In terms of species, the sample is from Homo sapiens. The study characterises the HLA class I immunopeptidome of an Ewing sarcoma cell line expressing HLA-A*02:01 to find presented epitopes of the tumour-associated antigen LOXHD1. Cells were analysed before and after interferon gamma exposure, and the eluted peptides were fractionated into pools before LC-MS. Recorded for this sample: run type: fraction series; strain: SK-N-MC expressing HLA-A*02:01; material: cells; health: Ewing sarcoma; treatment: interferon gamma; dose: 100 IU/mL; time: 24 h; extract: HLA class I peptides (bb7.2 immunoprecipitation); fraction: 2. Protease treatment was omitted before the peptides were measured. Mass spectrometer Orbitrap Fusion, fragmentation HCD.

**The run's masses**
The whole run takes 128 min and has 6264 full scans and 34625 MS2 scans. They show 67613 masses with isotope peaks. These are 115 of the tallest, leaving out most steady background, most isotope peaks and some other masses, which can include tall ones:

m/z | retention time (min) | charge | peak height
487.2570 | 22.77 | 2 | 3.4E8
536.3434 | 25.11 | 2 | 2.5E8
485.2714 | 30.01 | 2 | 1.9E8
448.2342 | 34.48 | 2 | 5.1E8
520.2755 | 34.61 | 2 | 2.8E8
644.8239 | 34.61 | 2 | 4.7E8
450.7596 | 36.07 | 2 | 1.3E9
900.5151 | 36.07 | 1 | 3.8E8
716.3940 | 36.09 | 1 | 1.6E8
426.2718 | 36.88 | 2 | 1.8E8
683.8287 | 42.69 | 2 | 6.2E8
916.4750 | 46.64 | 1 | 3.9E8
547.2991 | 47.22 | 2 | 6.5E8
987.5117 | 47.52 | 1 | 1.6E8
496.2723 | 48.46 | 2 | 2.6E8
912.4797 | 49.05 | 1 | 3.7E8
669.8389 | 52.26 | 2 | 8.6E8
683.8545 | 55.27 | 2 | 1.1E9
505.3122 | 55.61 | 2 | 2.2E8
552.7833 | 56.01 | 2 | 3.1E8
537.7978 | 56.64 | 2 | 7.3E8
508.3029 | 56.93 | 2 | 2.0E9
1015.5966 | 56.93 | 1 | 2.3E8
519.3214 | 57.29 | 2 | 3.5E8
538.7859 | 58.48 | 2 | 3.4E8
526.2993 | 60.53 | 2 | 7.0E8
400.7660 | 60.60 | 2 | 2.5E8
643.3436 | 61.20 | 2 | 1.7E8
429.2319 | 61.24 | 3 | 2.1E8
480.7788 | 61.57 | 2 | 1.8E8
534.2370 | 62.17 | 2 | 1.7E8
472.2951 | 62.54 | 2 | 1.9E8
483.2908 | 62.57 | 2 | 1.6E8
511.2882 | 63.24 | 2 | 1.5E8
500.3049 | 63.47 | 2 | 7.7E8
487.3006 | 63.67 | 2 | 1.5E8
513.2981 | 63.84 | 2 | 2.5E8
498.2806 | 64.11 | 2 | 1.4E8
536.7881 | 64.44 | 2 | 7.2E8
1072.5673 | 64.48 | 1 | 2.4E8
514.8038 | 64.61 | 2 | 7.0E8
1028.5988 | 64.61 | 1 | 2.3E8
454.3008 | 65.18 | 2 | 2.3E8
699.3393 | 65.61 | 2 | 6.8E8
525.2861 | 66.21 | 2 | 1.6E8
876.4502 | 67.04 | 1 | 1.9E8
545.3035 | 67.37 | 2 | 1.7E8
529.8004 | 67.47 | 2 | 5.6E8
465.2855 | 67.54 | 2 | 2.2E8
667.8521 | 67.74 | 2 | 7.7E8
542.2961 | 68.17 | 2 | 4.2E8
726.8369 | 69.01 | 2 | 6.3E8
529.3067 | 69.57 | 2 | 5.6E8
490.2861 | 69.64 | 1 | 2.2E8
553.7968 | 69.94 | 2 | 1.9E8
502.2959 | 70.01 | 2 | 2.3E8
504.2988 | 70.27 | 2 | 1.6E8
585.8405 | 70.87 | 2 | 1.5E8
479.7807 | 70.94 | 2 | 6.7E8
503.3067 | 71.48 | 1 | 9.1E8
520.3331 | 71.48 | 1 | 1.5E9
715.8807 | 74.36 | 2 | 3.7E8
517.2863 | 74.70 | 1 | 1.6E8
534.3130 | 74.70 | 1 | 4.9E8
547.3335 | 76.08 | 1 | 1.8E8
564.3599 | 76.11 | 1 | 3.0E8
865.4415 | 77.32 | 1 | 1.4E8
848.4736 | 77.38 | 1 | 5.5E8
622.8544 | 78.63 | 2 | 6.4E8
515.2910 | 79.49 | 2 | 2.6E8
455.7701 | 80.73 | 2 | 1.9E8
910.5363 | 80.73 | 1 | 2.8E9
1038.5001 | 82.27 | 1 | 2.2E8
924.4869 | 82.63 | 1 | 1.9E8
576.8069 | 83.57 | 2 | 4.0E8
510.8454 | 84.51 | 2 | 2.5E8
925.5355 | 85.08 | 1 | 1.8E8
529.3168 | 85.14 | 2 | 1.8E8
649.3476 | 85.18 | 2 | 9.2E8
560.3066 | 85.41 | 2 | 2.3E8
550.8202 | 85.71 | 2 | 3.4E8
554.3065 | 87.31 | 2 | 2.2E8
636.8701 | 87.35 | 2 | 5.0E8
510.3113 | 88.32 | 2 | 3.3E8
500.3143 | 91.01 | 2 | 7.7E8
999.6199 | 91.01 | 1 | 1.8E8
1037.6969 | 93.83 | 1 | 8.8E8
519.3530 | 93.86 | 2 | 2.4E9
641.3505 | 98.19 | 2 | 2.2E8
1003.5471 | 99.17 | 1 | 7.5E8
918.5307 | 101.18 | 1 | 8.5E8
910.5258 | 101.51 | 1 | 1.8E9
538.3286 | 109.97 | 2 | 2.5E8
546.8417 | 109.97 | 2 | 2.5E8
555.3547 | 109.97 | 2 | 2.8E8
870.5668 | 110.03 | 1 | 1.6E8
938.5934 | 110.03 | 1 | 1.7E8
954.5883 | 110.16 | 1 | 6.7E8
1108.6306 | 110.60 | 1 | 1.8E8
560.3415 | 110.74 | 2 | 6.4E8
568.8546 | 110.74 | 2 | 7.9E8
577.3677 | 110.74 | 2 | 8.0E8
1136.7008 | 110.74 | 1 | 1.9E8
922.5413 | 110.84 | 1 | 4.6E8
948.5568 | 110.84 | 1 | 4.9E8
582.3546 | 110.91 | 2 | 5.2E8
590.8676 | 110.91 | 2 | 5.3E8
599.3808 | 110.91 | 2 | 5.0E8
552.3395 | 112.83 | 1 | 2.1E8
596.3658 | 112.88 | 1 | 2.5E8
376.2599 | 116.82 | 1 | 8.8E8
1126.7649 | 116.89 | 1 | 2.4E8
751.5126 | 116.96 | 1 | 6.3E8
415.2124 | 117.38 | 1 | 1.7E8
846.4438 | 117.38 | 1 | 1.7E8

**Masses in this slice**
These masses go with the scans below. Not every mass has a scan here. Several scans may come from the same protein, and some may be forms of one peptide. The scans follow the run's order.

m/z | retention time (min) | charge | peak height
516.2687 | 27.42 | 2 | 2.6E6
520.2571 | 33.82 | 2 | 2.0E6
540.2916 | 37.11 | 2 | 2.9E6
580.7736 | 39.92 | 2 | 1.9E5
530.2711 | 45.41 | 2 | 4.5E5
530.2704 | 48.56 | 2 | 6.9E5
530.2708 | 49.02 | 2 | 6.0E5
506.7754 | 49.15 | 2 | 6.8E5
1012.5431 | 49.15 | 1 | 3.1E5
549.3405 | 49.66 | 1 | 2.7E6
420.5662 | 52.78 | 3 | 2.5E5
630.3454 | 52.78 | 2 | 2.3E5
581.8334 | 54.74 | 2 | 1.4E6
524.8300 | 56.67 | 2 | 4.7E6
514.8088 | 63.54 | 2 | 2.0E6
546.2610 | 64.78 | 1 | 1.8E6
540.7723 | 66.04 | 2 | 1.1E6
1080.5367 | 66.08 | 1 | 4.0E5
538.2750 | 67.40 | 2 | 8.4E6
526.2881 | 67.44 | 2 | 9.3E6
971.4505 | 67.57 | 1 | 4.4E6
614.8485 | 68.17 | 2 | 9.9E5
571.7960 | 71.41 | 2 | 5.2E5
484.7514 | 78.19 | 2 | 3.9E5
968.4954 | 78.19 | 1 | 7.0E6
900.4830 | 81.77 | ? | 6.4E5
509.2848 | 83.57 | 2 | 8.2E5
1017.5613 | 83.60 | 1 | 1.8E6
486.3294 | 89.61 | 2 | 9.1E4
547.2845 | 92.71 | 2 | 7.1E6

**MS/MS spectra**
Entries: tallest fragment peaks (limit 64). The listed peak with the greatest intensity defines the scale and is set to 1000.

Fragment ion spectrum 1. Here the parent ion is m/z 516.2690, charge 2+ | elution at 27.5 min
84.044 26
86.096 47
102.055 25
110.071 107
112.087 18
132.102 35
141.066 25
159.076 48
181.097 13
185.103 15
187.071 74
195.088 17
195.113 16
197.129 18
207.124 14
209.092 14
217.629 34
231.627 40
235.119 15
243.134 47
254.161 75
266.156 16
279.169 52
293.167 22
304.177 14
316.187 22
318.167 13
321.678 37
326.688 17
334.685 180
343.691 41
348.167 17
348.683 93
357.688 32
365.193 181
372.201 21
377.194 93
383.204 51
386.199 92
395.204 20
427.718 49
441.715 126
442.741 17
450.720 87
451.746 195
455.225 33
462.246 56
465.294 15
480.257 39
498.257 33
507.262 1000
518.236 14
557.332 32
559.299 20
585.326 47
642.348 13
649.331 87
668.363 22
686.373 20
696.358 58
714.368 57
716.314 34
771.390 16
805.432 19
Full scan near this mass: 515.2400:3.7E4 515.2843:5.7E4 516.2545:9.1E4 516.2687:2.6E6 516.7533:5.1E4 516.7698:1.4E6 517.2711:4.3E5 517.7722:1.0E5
Peak labels: 84.04 immonium E-H2O, 86.10 immonium L/I, 102.06 a1, 110.07 immonium H, 112.09 immonium R-NH3, 132.10 y1, 159.08 internal GE-CO, 187.07 internal GE, 195.09 internal HG, 195.11 internal PP, 207.12 internal PH-CO, 209.09 b2-H2O, 231.63 b4-H2O^2+, 235.12 internal PH, 243.13 y2-H2O, 254.16 internal PR, 318.17 y3, 348.68 b6-H2O^2+, 357.69 b6^2+, 365.19 b3-H2O, 377.19 b7-H2O^2+, 383.20 b3, 386.20 b7^2+, 441.72 b8-H2O^2+, 442.74 y8-H2O^2+, 450.72 b8^2+, 451.75 y8^2+, 455.23 y4, 462.25 b4-H2O, 480.26 b4, 507.26 precursor-H2O^2+, 518.24 internal PPHGE, 559.30 b5-H2O, 585.33 internal PRPPH, 642.35 internal PRPPHG, 649.33 y6, 686.37 a6, 696.36 b6-H2O, 714.37 b6, 771.39 b7, 805.43 y7
ID: EPRPPHGEL
Confidence: 99%
From: Thymidylate synthase (TYMS, P04818)

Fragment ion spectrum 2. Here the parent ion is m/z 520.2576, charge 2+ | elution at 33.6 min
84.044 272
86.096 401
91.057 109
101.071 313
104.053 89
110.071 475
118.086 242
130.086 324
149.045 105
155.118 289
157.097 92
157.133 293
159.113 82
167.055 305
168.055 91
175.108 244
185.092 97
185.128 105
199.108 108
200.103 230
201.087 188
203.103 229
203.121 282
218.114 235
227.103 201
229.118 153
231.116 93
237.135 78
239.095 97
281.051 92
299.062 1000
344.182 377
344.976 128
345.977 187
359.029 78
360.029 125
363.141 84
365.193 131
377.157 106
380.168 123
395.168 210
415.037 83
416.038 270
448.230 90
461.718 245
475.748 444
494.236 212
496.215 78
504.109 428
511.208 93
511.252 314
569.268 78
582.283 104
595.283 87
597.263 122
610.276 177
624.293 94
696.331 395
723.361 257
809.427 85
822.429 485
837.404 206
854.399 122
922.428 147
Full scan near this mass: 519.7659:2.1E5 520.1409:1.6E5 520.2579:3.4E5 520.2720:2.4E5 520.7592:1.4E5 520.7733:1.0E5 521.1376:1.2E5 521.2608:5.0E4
Peak labels: 84.04 immonium E-H2O, 101.07 immonium Q, 110.07 immonium H, 118.09 y1, 175.11 a2, 185.09 b2-H2O, 203.10 b2, 229.12 y2-H2O, 344.18 y3, 365.19 internal QHV, 377.16 internal EQH-H2O, 395.17 internal EQH, 461.72 b8^2+, 494.24 internal EQHV, 496.22 internal TEQH, 511.25 precursor-H2O^2+, 569.27 a5, 597.26 b5, 696.33 b6, 837.40 y7, 922.43 b8
ID: TTEQHVPEV
Confidence: 99%
From: SNRPN upstream reading frame protein (SNURF, Q9Y675)
Probably co-isolated: VMQNHIVQA (2+), giving 218.11 y2, 231.12 b2, 610.28 b5, 723.36 b6, 809.43 y7, 822.43 b7

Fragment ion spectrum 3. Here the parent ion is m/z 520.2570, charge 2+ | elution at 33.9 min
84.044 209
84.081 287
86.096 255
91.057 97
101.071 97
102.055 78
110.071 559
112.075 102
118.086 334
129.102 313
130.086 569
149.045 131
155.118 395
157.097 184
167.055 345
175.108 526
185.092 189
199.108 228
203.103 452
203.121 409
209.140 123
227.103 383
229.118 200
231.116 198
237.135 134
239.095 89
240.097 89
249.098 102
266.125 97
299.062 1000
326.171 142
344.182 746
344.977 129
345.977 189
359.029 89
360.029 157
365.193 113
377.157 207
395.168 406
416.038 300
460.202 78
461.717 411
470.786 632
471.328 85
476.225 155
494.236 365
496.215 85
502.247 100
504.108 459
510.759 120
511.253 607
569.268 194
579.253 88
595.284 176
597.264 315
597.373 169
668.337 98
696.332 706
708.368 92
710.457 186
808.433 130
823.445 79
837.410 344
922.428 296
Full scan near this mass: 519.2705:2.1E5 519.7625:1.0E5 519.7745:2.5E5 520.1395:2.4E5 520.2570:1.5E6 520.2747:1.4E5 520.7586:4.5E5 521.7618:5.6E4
Same precursor as scan 2 and at about the same time. Shared peaks include that scan's b2, b5, b6, b8, b8^2+, y1, y3 and y7.
Peak labels: 84.04 immonium E-H2O, 101.07 immonium Q, 102.06 immonium E, 110.07 immonium H, 118.09 y1, 175.11 a2, 185.09 b2-H2O, 203.10 b2, 229.12 y2-H2O, 326.17 y3-H2O, 344.18 y3, 365.19 internal QHV, 377.16 internal EQH-H2O, 395.17 internal EQH, 460.20 b4, 461.72 b8^2+, 494.24 internal EQHV, 496.22 internal TEQH, 511.25 precursor-H2O^2+, 569.27 a5, 579.25 b5-H2O, 597.26 b5, 668.34 a6, 696.33 b6, 708.37 y6, 837.41 y7, 922.43 b8
ID: TTEQHVPEV
Confidence: 99%
From: SNRPN upstream reading frame protein (SNURF, Q9Y675)

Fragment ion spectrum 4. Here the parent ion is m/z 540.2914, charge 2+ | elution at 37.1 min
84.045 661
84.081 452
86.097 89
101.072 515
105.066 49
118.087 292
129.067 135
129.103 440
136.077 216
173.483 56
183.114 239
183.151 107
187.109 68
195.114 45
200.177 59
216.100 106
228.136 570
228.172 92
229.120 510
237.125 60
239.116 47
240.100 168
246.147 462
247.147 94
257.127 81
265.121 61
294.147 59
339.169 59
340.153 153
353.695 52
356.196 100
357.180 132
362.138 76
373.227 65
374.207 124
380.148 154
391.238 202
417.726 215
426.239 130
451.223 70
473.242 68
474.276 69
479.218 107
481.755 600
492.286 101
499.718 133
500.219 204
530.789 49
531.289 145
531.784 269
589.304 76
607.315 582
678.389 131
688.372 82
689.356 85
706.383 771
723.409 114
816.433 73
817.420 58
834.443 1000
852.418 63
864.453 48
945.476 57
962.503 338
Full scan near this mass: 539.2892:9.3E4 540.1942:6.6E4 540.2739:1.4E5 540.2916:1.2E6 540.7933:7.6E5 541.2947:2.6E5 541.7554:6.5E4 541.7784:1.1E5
Peak labels: 84.05 immonium Q-NH3, 84.08 immonium K-NH3, 101.07 immonium Q, 118.09 y1, 136.08 immonium Y, 200.18 a2, 228.14 y2-H2O, 228.17 b2, 229.12 y2-NH3, 237.13 internal YT-CO, 246.15 y2, 257.13 internal QQ, 265.12 internal YT, 353.70 b6^2+, 356.20 y3-H2O, 357.18 y3-NH3, 362.14 internal YTD-H2O, 373.23 b3-H2O, 374.21 y3, 380.15 internal YTD, 391.24 b3, 417.73 b7^2+, 473.24 b8-NH3^2+, 474.28 b4-H2O, 479.22 internal VYTD, 481.76 b8^2+, 492.29 b4, 531.29 precursor-H2O^2+, 531.78 precursor-NH3^2+, 589.30 b5-H2O, 607.32 b5, 678.39 a6, 688.37 b6-H2O, 689.36 y6, 706.38 b6, 816.43 b7-H2O, 817.42 b7-NH3, 834.44 b7, 852.42 y7, 945.48 b8-NH3, 962.50 b8
ID: KVYTDVQQV
Confidence: 99%
From: Tubulin--tyrosine ligase-like protein 12 (TTLL12, Q14166)

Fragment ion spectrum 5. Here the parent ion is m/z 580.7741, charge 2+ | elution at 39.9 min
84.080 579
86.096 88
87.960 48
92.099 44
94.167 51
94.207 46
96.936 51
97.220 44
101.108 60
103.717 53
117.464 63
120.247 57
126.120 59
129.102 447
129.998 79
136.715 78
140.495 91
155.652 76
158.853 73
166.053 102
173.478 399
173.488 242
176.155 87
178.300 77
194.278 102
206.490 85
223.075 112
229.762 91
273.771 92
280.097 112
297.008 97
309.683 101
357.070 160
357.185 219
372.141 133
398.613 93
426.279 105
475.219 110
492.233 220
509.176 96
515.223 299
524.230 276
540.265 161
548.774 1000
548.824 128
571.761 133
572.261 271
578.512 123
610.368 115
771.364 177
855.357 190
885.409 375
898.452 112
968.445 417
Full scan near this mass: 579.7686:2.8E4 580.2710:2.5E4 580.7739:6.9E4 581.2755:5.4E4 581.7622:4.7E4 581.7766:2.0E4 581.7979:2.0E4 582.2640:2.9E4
Peak labels: no ion series assigned
ID: not identified

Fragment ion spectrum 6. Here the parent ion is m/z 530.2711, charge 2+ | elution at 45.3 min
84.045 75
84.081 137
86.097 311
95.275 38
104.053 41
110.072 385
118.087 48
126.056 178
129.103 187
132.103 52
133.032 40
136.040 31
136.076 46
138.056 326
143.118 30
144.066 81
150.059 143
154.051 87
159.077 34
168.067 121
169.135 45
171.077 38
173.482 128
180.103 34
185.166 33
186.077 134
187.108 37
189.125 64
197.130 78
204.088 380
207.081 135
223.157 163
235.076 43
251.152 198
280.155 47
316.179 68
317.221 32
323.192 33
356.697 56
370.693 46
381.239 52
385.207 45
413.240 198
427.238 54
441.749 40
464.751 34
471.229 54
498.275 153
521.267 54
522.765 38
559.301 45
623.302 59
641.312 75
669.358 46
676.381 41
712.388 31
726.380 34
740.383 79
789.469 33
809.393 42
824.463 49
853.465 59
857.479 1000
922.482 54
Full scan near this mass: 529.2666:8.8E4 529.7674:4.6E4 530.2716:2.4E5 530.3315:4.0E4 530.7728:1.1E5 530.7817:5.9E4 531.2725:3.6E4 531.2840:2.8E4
Peak labels: 84.08 immonium K-NH3, 86.10 immonium L/I, 104.05 immonium M, 110.07 immonium H, 150.06 y1, 207.08 y2, 223.16 a2, 251.15 b2, 370.69 b6^2+, 427.24 b7^2+, 498.28 precursor-CH4SO^2+, 521.27 precursor-H2O^2+, 623.30 b5-H2O, 641.31 b5, 676.38 b6-CH4SO, 712.39 a6, 740.38 b6, 789.47 b7-CH4SO, 809.39 y7, 853.47 b7, 922.48 y8
ID: HLM(ox)KDVLGM
Confidence: 99%
From: 6-phosphogluconate dehydrogenase, decarboxylating (PGD, P52209)

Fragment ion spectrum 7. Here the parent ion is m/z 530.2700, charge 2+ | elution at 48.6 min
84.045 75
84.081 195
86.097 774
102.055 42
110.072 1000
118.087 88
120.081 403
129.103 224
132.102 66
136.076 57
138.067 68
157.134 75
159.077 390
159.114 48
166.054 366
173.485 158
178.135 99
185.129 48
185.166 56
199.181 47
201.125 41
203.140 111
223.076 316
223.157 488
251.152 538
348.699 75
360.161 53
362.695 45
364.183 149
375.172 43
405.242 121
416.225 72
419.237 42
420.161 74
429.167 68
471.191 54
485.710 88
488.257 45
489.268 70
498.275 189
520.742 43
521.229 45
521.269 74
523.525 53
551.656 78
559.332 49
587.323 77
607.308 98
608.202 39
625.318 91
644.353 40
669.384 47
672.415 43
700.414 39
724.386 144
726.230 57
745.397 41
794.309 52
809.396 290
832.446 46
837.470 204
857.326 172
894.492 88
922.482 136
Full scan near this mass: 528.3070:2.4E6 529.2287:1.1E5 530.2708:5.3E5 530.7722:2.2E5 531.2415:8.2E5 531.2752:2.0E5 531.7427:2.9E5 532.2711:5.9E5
The same precursor as scan 6, but 3 min later. A modification may sit on another residue here, which would move the fragments between the two sites. Shared peaks include scan 6's b2, y7 and y8.
Peak labels: 84.08 immonium K-NH3, 86.10 immonium L/I, 102.06 y1-CH4SO, 110.07 immonium H, 159.08 y2-CH4SO, 166.05 y1, 223.08 y2, 223.16 a2, 251.15 b2, 362.70 b6^2+, 364.18 b3-H2O, 375.17 internal MKD, 419.24 b7^2+, 488.26 internal LMKD, 498.28 precursor-CH4SO^2+, 521.27 precursor-H2O^2+, 607.31 b5-H2O, 625.32 b5, 724.39 b6, 745.40 y7-CH4SO, 809.40 y7, 837.47 b7, 894.49 b8, 922.48 y8
ID: HLMKDVLGM(ox)
Confidence: 99%
From: 6-phosphogluconate dehydrogenase, decarboxylating (PGD, P52209)

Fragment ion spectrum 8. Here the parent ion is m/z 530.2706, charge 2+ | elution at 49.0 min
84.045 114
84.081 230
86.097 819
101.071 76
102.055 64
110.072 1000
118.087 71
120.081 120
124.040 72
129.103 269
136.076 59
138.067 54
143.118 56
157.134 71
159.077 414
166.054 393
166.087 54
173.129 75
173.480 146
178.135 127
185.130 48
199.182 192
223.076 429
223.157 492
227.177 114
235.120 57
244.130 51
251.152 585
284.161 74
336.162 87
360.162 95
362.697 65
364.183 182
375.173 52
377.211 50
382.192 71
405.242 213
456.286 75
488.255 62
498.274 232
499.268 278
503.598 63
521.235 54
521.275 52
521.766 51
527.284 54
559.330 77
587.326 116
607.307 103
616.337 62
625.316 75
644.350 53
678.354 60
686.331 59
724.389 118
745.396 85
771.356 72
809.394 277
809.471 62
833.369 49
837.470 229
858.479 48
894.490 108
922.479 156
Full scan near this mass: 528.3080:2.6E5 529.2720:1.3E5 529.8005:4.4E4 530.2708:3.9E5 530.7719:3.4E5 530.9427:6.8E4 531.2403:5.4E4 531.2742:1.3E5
The same precursor as scan 6, but 4 min later. A modification may sit on another residue here, which would move the fragments between the two sites. The peaks in common include scan 6's b2, y7 and y8.
Peak labels: 84.08 immonium K-NH3, 86.10 immonium L/I, 102.06 y1-CH4SO, 110.07 immonium H, 159.08 y2-CH4SO, 166.05 y1, 223.08 y2, 223.16 a2, 244.13 internal KD, 251.15 b2, 336.16 y3, 362.70 b6^2+, 364.18 b3-H2O, 375.17 internal MKD, 382.19 b3, 456.29 internal KDVL, 488.26 internal LMKD, 498.27 precursor-CH4SO^2+, 607.31 b5-H2O, 625.32 b5, 678.35 y6, 724.39 b6, 745.40 y7-CH4SO, 809.39 y7, 809.47 a7, 837.47 b7, 858.48 y8-CH4SO, 894.49 b8, 922.48 y8
ID: HLMKDVLGM(ox)
Confidence: 99%
From: 6-phosphogluconate dehydrogenase, decarboxylating (PGD, P52209)

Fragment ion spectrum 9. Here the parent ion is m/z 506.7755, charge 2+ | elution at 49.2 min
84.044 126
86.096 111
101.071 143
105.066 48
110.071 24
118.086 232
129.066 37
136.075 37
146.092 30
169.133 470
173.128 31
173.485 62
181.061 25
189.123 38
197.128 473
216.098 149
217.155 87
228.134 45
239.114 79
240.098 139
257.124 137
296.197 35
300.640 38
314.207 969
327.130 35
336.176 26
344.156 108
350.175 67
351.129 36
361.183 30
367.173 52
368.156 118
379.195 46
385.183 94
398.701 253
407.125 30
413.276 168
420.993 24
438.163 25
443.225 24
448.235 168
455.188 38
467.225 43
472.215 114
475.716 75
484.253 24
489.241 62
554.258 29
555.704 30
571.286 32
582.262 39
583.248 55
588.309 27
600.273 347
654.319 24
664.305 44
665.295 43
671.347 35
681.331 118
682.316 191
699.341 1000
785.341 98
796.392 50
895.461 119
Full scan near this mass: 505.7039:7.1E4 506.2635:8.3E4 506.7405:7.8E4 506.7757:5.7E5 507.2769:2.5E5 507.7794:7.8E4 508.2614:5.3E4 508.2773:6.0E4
Peak labels: 84.04 immonium Q-NH3, 101.07 immonium Q, 118.09 y1, 169.13 internal VP-CO, 197.13 internal VP, 216.10 b2, 217.16 y2, 228.13 internal QV, 257.12 internal QQ, 296.20 y3-H2O, 314.21 y3, 327.13 b3-NH3, 344.16 b3, 385.18 internal QQQ, 413.28 y4, 455.19 b4-NH3, 472.22 b4, 484.25 internal QQQV, 582.26 b5-H2O, 583.25 b5-NH3, 600.27 b5, 671.35 a6, 681.33 b6-H2O, 682.32 b6-NH3, 699.34 b6, 796.39 b7, 895.46 b8
ID: SQQQQVPVV
Confidence: 99%
From: SNRPN upstream reading frame protein (SNURF, Q9Y675)

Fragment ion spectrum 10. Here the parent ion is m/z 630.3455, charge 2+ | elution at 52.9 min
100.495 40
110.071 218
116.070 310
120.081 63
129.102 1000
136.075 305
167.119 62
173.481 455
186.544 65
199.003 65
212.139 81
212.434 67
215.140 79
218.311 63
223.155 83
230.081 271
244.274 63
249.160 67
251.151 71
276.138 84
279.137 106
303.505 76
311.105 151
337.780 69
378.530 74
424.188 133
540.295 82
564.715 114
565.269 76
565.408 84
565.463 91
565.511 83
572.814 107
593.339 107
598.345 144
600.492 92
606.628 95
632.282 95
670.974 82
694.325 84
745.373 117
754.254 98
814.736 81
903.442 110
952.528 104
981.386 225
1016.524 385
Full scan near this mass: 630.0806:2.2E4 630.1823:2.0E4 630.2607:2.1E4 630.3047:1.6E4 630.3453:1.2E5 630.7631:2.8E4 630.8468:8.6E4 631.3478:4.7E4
Peak labels: 110.07 immonium H, 116.07 y1, 136.08 immonium Y, 249.16 y5-H2O^2+, 311.11 b2, 424.19 b3, 540.30 y10-NH3^2+, 572.81 b10^2+, 598.35 precursor-CH4SO^2+, 632.28 b5, 745.37 b6, 903.44 b8, 952.53 b9-CH4SO, 1016.52 b9
ID: YM(ox)IAHITGLKP
Confidence: 99%
From: Thymidylate synthase (TYMS, P04818)

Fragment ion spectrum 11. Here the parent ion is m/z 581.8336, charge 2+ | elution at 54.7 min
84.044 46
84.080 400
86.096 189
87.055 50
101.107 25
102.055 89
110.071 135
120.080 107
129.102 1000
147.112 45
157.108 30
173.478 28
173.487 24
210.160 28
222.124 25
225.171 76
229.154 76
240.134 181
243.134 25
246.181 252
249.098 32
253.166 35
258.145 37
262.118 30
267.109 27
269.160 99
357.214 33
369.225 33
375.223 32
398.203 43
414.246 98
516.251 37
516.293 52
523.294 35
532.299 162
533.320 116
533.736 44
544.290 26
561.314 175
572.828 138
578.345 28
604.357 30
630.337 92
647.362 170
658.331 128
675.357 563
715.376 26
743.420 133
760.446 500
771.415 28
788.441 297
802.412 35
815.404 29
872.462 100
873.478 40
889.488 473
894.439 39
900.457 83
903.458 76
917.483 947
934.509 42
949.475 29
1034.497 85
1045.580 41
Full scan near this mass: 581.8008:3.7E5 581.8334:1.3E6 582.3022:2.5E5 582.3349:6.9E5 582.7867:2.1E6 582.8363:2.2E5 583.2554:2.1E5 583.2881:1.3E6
Peak labels: 84.04 immonium E-H2O, 84.08 immonium K-NH3, 86.10 immonium L/I, 87.06 immonium N, 101.11 immonium K, 102.06 immonium E, 120.08 immonium F, 229.15 y2-NH3, 240.13 internal EK-H2O, 243.13 internal LE, 246.18 y2, 253.17 b2-NH3, 258.15 internal EK, 262.12 internal FN, 357.21 y3-H2O, 375.22 y3, 414.25 b4, 523.29 b9^2+, 533.32 a5, 544.29 b5-NH3, 561.31 b5, 572.83 precursor-H2O^2+, 647.36 a6, 658.33 b6-NH3, 675.36 b6, 760.45 a7, 771.42 b7-NH3, 788.44 b7, 889.49 a8, 900.46 b8-NH3, 917.48 b8, 1045.58 b9
ID: RLGSFNLEKV
Confidence: 99%
From: DNA repair protein XRCC4 (XRCC4, Q13426)
Probably co-isolated: KMTSFGIEHI (2+), giving 269.16 y2, 398.20 y3, 715.38 y6, 802.41 y7, 894.44 b8, 903.46 y8, 1034.50 y9

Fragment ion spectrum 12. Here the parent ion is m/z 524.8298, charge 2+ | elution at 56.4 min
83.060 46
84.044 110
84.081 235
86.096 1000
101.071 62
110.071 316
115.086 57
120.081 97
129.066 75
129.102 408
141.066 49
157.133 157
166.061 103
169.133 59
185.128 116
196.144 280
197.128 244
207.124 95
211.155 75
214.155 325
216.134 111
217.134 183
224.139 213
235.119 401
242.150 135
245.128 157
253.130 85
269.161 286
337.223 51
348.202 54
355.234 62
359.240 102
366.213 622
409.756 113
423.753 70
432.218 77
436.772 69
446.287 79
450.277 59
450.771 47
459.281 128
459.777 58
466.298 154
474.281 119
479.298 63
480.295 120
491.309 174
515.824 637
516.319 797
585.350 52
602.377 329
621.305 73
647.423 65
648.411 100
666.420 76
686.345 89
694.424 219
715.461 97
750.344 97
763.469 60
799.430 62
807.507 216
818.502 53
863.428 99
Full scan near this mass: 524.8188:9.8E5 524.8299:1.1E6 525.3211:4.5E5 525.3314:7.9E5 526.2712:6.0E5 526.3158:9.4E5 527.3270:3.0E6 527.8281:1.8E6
Peak labels: 84.04 immonium Q-NH3, 84.08 immonium K-NH3, 86.10 immonium L/I, 101.07 a1, 110.07 immonium H, 207.12 internal PH-CO, 214.16 a2, 216.13 internal SK, 224.14 b2-H2O, 235.12 internal PH, 242.15 b2, 269.16 y2, 337.22 b3-H2O, 348.20 y3-H2O, 355.23 b3, 366.21 y3, 450.28 b8-H2O^2+, 450.77 b8-NH3^2+, 459.28 b8^2+, 479.30 y4, 515.82 precursor-H2O^2+, 516.32 precursor-NH3^2+, 666.42 b6-NH3, 694.42 y6, 763.47 b7-NH3, 807.51 y7
ID: QLISKIPHI
Confidence: 99%
From: Eukaryotic translation initiation factor 5 (EIF5, P55010)

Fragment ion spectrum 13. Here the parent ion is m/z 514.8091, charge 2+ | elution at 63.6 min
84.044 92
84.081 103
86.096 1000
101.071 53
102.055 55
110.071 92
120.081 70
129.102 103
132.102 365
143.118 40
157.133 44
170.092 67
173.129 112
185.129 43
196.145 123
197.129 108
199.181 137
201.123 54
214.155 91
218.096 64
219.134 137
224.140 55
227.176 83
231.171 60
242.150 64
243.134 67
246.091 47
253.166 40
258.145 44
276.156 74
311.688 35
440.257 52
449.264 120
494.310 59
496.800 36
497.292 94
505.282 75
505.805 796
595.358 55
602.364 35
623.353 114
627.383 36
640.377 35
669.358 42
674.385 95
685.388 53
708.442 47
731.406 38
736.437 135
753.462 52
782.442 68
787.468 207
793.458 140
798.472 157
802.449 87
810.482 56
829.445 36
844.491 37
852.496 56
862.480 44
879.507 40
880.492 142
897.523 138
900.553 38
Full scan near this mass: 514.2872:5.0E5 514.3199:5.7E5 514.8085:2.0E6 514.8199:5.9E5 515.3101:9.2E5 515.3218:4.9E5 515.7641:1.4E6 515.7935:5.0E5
Peak labels: 84.04 immonium E-H2O, 86.10 immonium L/I, 101.07 a1, 102.06 immonium E, 132.10 y1, 199.18 internal LI-CO, 201.12 y2-H2O, 214.16 a2, 219.13 y2, 224.14 b2-H2O, 227.18 internal LI, 242.15 b2, 243.13 internal EI, 258.15 y3-H2O, 276.16 y3, 311.69 b5-H2O^2+, 440.26 b8-H2O^2+, 449.26 b8^2+, 494.31 b4-NH3, 505.81 precursor-H2O^2+, 623.35 b5-NH3, 640.38 b5, 674.39 y6, 736.44 b6-NH3, 753.46 b6, 787.47 y7, 793.46 b7-NH3, 810.48 b7, 879.51 b8-H2O, 880.49 b8-NH3, 897.52 b8, 900.55 y8
ID: QLIREIGSI
Confidence: 99%
From: Translocation protein SEC63 homolog (SEC63, Q9UGP8)

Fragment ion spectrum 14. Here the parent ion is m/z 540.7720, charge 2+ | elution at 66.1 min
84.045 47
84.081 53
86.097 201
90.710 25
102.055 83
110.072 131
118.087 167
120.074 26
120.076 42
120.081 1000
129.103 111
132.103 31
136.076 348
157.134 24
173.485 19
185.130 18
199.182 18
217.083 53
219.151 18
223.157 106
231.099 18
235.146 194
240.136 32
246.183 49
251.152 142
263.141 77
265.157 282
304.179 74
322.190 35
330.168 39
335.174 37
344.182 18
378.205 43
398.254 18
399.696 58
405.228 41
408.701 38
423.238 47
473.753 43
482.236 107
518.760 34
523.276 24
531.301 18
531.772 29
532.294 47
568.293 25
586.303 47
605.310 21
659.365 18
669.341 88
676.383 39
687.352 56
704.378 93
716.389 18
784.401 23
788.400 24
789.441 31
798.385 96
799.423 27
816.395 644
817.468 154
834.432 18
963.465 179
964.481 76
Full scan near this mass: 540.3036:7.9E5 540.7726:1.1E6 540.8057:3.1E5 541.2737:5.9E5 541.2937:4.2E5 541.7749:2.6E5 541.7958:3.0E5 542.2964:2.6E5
Peak labels: 84.05 immonium E-H2O, 86.10 immonium L/I, 102.06 immonium E, 110.07 immonium H, 118.09 y1, 120.08 immonium F, 136.08 immonium Y, 157.13 internal LA-CO, 185.13 internal LA, 223.16 a2, 231.10 internal TE, 251.15 b2, 265.16 y2, 304.18 b3-H2O, 322.19 b3, 335.17 b6-H2O^2+, 344.18 b6^2+, 399.70 b7-H2O^2+, 405.23 b4-H2O, 408.70 b7^2+, 423.24 b4, 482.24 b8^2+, 531.77 precursor-H2O^2+, 568.29 b5-H2O, 586.30 b5, 669.34 b6-H2O, 687.35 b6, 788.40 a7, 798.39 b7-H2O, 816.40 b7, 963.47 b8
ID: HLATYTEFV
Confidence: 99%
From: Retrotransposon-derived protein PEG10 (PEG10, Q86TG7)

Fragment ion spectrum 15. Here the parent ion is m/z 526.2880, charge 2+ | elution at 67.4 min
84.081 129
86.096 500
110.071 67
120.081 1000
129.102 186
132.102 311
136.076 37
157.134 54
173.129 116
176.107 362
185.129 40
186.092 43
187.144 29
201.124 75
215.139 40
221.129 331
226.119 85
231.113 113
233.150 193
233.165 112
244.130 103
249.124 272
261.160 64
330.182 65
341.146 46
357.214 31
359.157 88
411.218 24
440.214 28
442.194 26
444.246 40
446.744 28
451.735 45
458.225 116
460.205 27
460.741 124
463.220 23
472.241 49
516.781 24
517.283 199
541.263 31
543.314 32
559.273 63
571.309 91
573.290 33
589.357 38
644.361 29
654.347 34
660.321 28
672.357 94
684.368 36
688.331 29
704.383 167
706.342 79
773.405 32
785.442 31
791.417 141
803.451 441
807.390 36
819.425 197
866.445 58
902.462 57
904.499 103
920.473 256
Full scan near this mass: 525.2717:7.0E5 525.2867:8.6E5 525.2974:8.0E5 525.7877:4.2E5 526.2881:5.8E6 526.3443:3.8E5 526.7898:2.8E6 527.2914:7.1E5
Peak labels: 84.08 immonium K-NH3, 86.10 immonium L/I, 120.08 immonium F, 132.10 y1, 173.13 internal TV-CO, 201.12 internal TV, 215.14 y2-H2O, 221.13 a2, 231.11 b2-H2O, 233.15 y2, 244.13 internal DK, 249.12 b2, 330.18 b3-H2O, 357.21 internal KDI, 359.16 internal DKD, 444.25 internal TVDK, 451.74 b8-H2O^2+, 458.23 internal VDKD, 460.74 b8^2+, 463.22 b4, 472.24 internal DKDI, 517.28 precursor-H2O^2+, 589.36 y5, 688.33 b6-H2O, 704.38 y6, 706.34 b6, 785.44 y7-H2O, 803.45 y7, 819.43 b7, 902.46 b8-H2O, 904.50 y8, 920.47 b8
ID: FTVDKDITL
Confidence: 99%
From: Kinesin-1 heavy chain (KIF5B, P33176)

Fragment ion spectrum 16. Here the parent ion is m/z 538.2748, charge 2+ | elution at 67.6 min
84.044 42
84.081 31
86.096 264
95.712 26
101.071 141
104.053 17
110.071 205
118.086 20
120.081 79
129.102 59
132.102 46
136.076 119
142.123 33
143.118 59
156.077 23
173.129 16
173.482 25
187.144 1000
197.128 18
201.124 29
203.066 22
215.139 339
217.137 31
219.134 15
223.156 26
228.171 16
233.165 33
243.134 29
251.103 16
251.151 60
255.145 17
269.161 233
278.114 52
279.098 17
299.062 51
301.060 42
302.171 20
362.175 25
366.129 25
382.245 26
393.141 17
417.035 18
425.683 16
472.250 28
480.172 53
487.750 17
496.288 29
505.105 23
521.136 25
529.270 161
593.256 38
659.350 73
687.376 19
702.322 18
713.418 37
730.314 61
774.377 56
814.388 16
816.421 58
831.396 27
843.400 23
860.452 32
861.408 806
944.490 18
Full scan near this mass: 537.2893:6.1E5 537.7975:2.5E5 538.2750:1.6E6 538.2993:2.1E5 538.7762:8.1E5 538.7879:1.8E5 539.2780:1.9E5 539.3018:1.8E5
Peak labels: no ion series assigned
ID: no confident match

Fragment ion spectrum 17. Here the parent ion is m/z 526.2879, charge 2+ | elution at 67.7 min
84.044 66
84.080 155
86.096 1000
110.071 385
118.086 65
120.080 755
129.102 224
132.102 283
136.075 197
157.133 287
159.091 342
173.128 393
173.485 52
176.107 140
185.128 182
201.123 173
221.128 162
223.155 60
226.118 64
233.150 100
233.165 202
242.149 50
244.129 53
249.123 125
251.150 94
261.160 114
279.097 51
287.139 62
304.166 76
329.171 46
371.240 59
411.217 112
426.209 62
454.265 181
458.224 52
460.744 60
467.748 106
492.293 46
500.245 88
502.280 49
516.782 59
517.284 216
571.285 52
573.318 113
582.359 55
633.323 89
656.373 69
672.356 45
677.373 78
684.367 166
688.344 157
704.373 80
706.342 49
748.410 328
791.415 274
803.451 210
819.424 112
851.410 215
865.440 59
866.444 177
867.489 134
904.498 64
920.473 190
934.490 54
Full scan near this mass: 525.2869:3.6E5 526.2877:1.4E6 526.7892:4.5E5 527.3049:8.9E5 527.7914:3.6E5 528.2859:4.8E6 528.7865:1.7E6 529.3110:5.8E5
Same precursor as scan 15 and at about the same time. Recurring here: that scan's b6, b7, b8, b8^2+, y1, y2, y7 and y8.
Peak labels: 84.08 immonium K-NH3, 86.10 immonium L/I, 120.08 immonium F, 132.10 y1, 221.13 a2, 233.15 y2, 249.12 b2, 458.22 internal VDKD, 460.74 b8^2+, 517.28 precursor-H2O^2+, 706.34 b6, 803.45 y7, 819.42 b7, 904.50 y8, 920.47 b8
ID: FTVDKDITL
Confidence: 99%
From: Kinesin-1 heavy chain (KIF5B, P33176)

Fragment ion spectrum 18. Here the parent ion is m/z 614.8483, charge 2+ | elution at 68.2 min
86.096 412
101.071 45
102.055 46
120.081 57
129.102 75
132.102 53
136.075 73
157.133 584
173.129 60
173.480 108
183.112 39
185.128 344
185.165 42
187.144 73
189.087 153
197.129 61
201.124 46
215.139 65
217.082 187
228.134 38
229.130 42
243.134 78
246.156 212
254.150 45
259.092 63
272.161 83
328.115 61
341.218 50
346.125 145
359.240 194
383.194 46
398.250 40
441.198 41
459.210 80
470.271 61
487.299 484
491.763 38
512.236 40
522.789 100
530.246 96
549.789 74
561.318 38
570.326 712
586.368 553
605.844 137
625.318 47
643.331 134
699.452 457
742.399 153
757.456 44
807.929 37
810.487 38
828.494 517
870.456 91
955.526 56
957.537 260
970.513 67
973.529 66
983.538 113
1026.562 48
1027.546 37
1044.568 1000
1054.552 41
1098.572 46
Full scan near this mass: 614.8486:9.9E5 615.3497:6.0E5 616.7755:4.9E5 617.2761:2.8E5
Peak labels: 86.10 immonium L/I, 101.07 immonium Q, 102.06 immonium E, 157.13 a2, 173.13 internal LS-CO, 183.11 internal LS-H2O, 185.13 b2, 189.09 internal SE-CO, 201.12 internal LS, 215.14 internal EL-CO, 217.08 internal SE, 228.13 internal VQ, 229.13 y2-NH3, 243.13 internal EL, 246.16 y2, 254.15 b3-H2O, 259.09 internal EE, 272.16 b3, 328.12 internal SEE-H2O, 341.22 internal LVQ, 346.13 internal SEE, 359.24 y3, 383.19 b4-H2O, 398.25 internal QLR, 459.21 internal LSEE, 470.27 y4-NH3, 487.30 y4, 512.24 b5-H2O, 522.79 y9^2+, 530.25 b5, 561.32 b10-H2O^2+, 570.33 b10^2+, 586.37 y5, 605.84 precursor-H2O^2+, 625.32 b6-H2O, 643.33 b6, 699.45 y6, 742.40 b7, 810.49 y7-H2O, 828.49 y7, 870.46 b8, 957.54 y8, 983.54 b9, 1026.56 y9-H2O, 1027.55 y9-NH3, 1044.57 y9
ID: ALSEELVQLRA
Confidence: 99%
From: Kinesin-1 heavy chain (KIF5B, P33176)

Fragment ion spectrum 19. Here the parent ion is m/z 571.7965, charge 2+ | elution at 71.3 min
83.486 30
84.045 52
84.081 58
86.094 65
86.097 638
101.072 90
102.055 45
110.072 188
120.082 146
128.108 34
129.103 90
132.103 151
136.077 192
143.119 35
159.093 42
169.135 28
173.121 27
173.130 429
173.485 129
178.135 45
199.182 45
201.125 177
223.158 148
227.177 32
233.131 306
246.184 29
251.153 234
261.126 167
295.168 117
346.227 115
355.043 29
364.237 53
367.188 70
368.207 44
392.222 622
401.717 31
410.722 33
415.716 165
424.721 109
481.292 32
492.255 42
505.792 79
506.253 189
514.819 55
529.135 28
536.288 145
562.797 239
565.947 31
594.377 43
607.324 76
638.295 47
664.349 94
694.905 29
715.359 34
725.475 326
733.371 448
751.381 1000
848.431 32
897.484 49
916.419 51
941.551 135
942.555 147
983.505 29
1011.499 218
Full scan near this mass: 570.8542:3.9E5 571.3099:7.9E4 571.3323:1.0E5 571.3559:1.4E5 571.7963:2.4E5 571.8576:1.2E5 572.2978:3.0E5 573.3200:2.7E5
Peak labels: 86.10 immonium L/I, 110.07 immonium H, 132.10 y1, 136.08 immonium Y, 199.18 internal IL-CO, 223.16 a2, 227.18 internal IL, 233.13 internal PY-CO, 251.15 b2, 261.13 internal PY, 295.17 y2, 346.23 b3-H2O, 364.24 b3, 367.19 b8-H2O^2+, 392.22 y3, 415.72 b9-H2O^2+, 424.72 b9^2+, 506.25 b10^2+, 536.29 b5, 562.80 precursor-H2O^2+, 607.32 b6, 664.35 b7, 733.37 b8-H2O, 751.38 b8, 848.43 b9, 983.51 a10, 1011.50 b10
ID: HILGDAGSPYL
Confidence: 50%
Other possibilities: HLLGDAGSPYL (confidence 50%)
The sequence fits with Ile and with Leu.
From: Protein spinster homolog 3 (SPNS3, Q6ZMD2) (or a close relative)

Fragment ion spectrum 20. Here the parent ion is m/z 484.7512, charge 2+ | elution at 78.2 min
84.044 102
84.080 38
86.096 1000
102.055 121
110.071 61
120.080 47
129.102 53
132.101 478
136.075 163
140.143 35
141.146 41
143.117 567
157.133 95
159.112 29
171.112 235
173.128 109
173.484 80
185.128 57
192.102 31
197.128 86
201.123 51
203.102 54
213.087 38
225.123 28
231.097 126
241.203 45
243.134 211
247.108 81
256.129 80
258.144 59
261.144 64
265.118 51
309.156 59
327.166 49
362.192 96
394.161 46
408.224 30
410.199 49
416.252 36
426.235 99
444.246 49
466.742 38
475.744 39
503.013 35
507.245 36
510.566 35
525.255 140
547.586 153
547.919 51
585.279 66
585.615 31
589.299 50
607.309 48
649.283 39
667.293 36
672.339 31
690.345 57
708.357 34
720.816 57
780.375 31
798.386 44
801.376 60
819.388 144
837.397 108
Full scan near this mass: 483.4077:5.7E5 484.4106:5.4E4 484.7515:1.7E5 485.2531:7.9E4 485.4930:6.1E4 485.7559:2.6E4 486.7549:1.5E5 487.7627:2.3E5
Peak labels: 84.04 immonium E-H2O, 86.10 immonium L/I, 102.06 immonium E, 132.10 y1, 136.08 immonium Y, 143.12 a2, 171.11 b2, 173.13 internal LS-CO, 201.12 internal LS, 203.10 internal TE-CO, 213.09 internal TE-H2O, 231.10 internal TE, 243.13 y2-H2O, 247.11 internal YT-H2O, 258.14 b3, 261.14 y2, 265.12 internal YT, 327.17 b4-H2O, 362.19 y3, 394.16 internal YTE, 416.25 a5, 426.24 b5-H2O, 444.25 b5, 475.74 precursor-H2O^2+, 507.25 y4-H2O, 525.26 y4, 589.30 b6-H2O, 607.31 b6, 690.35 b7-H2O, 708.36 b7, 780.38 y7-H2O, 798.39 y7, 819.39 b8-H2O, 837.40 b8
ID: GLSSVYTEL
Confidence: 99%
From: Probable UDP-sugar transporter protein SLC35A4 (SLC35A4, Q96G79)

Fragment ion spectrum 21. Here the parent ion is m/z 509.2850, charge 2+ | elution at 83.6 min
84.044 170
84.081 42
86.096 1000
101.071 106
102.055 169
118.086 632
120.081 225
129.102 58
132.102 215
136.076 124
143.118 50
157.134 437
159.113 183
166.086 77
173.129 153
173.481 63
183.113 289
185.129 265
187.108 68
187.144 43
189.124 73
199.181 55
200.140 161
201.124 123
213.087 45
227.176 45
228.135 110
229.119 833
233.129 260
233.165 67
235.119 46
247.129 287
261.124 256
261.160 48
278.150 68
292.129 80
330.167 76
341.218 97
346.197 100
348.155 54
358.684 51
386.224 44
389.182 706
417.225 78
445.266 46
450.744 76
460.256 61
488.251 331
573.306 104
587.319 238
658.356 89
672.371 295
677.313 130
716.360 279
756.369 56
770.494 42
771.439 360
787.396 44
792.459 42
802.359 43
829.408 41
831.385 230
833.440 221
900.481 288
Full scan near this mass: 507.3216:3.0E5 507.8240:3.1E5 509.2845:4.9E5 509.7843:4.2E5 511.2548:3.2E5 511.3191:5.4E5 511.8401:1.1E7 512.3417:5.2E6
Peak labels: 84.04 immonium E-H2O, 86.10 immonium L/I, 101.07 immonium Q, 102.06 immonium E, 118.09 y1, 136.08 immonium Y, 157.13 a2, 185.13 b2, 200.14 internal QV-CO, 228.14 internal QV, 229.12 y2-H2O, 233.13 internal PY-CO, 247.13 y2, 261.12 internal PY, 292.13 internal YQ, 346.20 y3, 389.18 internal PYQ, 445.27 y4, 488.25 internal PYQV, 573.31 b5, 587.32 internal PYQVV, 672.37 b6, 716.36 internal PYQVVE, 771.44 b7, 833.44 y7, 900.48 b8
ID: ALPYQVVEV
Confidence: 99%
From: Prostaglandin E synthase 2 (PTGES2, Q9H7Z7)

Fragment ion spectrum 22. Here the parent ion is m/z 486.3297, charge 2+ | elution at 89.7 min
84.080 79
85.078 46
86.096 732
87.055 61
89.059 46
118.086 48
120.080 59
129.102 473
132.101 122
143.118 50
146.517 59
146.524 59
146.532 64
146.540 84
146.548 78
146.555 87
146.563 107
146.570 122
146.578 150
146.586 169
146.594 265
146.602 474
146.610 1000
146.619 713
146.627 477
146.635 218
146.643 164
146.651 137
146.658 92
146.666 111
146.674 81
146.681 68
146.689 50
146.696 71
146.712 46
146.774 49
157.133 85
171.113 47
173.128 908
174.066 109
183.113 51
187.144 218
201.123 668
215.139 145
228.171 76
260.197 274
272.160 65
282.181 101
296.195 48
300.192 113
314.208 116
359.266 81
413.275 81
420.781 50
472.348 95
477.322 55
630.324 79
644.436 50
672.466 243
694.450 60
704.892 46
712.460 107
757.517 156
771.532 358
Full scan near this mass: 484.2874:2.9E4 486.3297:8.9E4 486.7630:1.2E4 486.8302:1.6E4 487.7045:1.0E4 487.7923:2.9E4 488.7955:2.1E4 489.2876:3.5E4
Peak labels: 84.08 immonium K-NH3, 86.10 immonium L/I, 132.10 y1, 173.13 a2, 183.11 b2-H2O, 201.12 b2, 260.20 y2, 282.18 b3-H2O, 296.20 internal LVT-H2O, 300.19 b3, 314.21 internal LVT, 359.27 y3, 413.28 internal LVTV, 420.78 b8^2+, 472.35 y4, 477.32 precursor-H2O^2+, 672.47 y6, 694.45 b7-H2O, 712.46 b7, 771.53 y7
ID: SLVTVLVKL
Confidence: 99%
From: Translocation protein SEC63 homolog (SEC63, Q9UGP8)

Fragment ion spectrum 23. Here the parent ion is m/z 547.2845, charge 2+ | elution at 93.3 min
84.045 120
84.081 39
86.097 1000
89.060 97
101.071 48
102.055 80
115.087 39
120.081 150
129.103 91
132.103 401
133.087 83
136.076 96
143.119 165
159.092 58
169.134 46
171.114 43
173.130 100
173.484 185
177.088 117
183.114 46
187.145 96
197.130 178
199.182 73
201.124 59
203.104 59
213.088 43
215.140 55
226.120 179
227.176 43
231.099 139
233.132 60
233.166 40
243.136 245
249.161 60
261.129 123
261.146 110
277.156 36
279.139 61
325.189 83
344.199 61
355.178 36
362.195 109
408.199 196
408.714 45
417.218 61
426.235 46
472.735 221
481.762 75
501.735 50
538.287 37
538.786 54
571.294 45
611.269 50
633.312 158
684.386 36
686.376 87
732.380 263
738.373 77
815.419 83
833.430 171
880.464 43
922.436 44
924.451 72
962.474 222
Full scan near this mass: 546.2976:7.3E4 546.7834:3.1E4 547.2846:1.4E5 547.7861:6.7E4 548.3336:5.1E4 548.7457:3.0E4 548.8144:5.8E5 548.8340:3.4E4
Peak labels: no ion series assigned
ID: unknown

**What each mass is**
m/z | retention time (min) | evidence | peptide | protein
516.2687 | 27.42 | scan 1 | EPRPPHGEL | TYMS
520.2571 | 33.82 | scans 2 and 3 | TTEQHVPEV | SNURF
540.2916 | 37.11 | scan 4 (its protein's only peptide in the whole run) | KVYTDVQQV | TTLL12 (rests on one peptide)
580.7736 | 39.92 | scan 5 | unlabelled | -
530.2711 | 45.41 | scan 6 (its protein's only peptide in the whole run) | HLM(ox)KDVLGM | PGD (rests on one peptide)
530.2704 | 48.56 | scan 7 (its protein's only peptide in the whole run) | HLMKDVLGM(ox) | PGD (rests on one peptide)
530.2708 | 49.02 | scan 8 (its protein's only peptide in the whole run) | HLMKDVLGM(ox) | PGD (rests on one peptide)
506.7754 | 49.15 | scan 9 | SQQQQVPVV | SNURF
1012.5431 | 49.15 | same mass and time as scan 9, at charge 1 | SQQQQVPVV | SNURF
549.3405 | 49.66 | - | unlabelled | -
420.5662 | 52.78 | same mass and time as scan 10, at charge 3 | YM(ox)IAHITGLKP | TYMS
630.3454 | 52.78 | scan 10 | YM(ox)IAHITGLKP | TYMS
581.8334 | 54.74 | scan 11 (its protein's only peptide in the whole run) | RLGSFNLEKV | XRCC4 (rests on one peptide)
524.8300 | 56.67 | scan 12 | QLISKIPHI | EIF5
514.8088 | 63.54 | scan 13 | QLIREIGSI | SEC63
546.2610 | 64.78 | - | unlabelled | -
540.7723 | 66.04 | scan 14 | HLATYTEFV | PEG10
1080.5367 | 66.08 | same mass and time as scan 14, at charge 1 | HLATYTEFV | PEG10
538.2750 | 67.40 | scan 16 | unlabelled | -
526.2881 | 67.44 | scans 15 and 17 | FTVDKDITL | KIF5B
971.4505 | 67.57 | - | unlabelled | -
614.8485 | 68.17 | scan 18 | ALSEELVQLRA | KIF5B
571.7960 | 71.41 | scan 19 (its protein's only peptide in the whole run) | HILGDAGSPYL (I or L uncertain) | SPNS3 (or a close relative) (rests on one peptide)
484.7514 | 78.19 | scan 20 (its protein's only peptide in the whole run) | GLSSVYTEL | SLC35A4 (rests on one peptide)
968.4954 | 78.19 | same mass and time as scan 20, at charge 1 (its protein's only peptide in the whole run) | GLSSVYTEL | SLC35A4 (rests on one peptide)
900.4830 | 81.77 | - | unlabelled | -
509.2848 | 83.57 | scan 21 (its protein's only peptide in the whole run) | ALPYQVVEV | PTGES2 (rests on one peptide)
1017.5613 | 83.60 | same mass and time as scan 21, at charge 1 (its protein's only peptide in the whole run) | ALPYQVVEV | PTGES2 (rests on one peptide)
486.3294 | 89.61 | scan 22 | SLVTVLVKL | SEC63
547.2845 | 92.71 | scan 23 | unlabelled | -

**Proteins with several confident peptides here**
- Scans 1 and 10: 2 peptides of Thymidylate synthase (TYMS, P04818). These scans cover residues 23-31 and 235-245 of its 313 residues.
- Scans 2, 3 and 9: 2 peptides of SNRPN upstream reading frame protein (SNURF, Q9Y675). These scans cover residues 13-21 and 45-53 of its 71 residues.
- Scans 13 and 22: 2 peptides of Translocation protein SEC63 homolog (SEC63, Q9UGP8). These scans cover residues 276-284 and 466-474 of its 760 residues.
- Scans 15, 17 and 18: 2 peptides of Kinesin-1 heavy chain (KIF5B, P33176). These scans cover residues 390-398 and 666-676 of its 963 residues.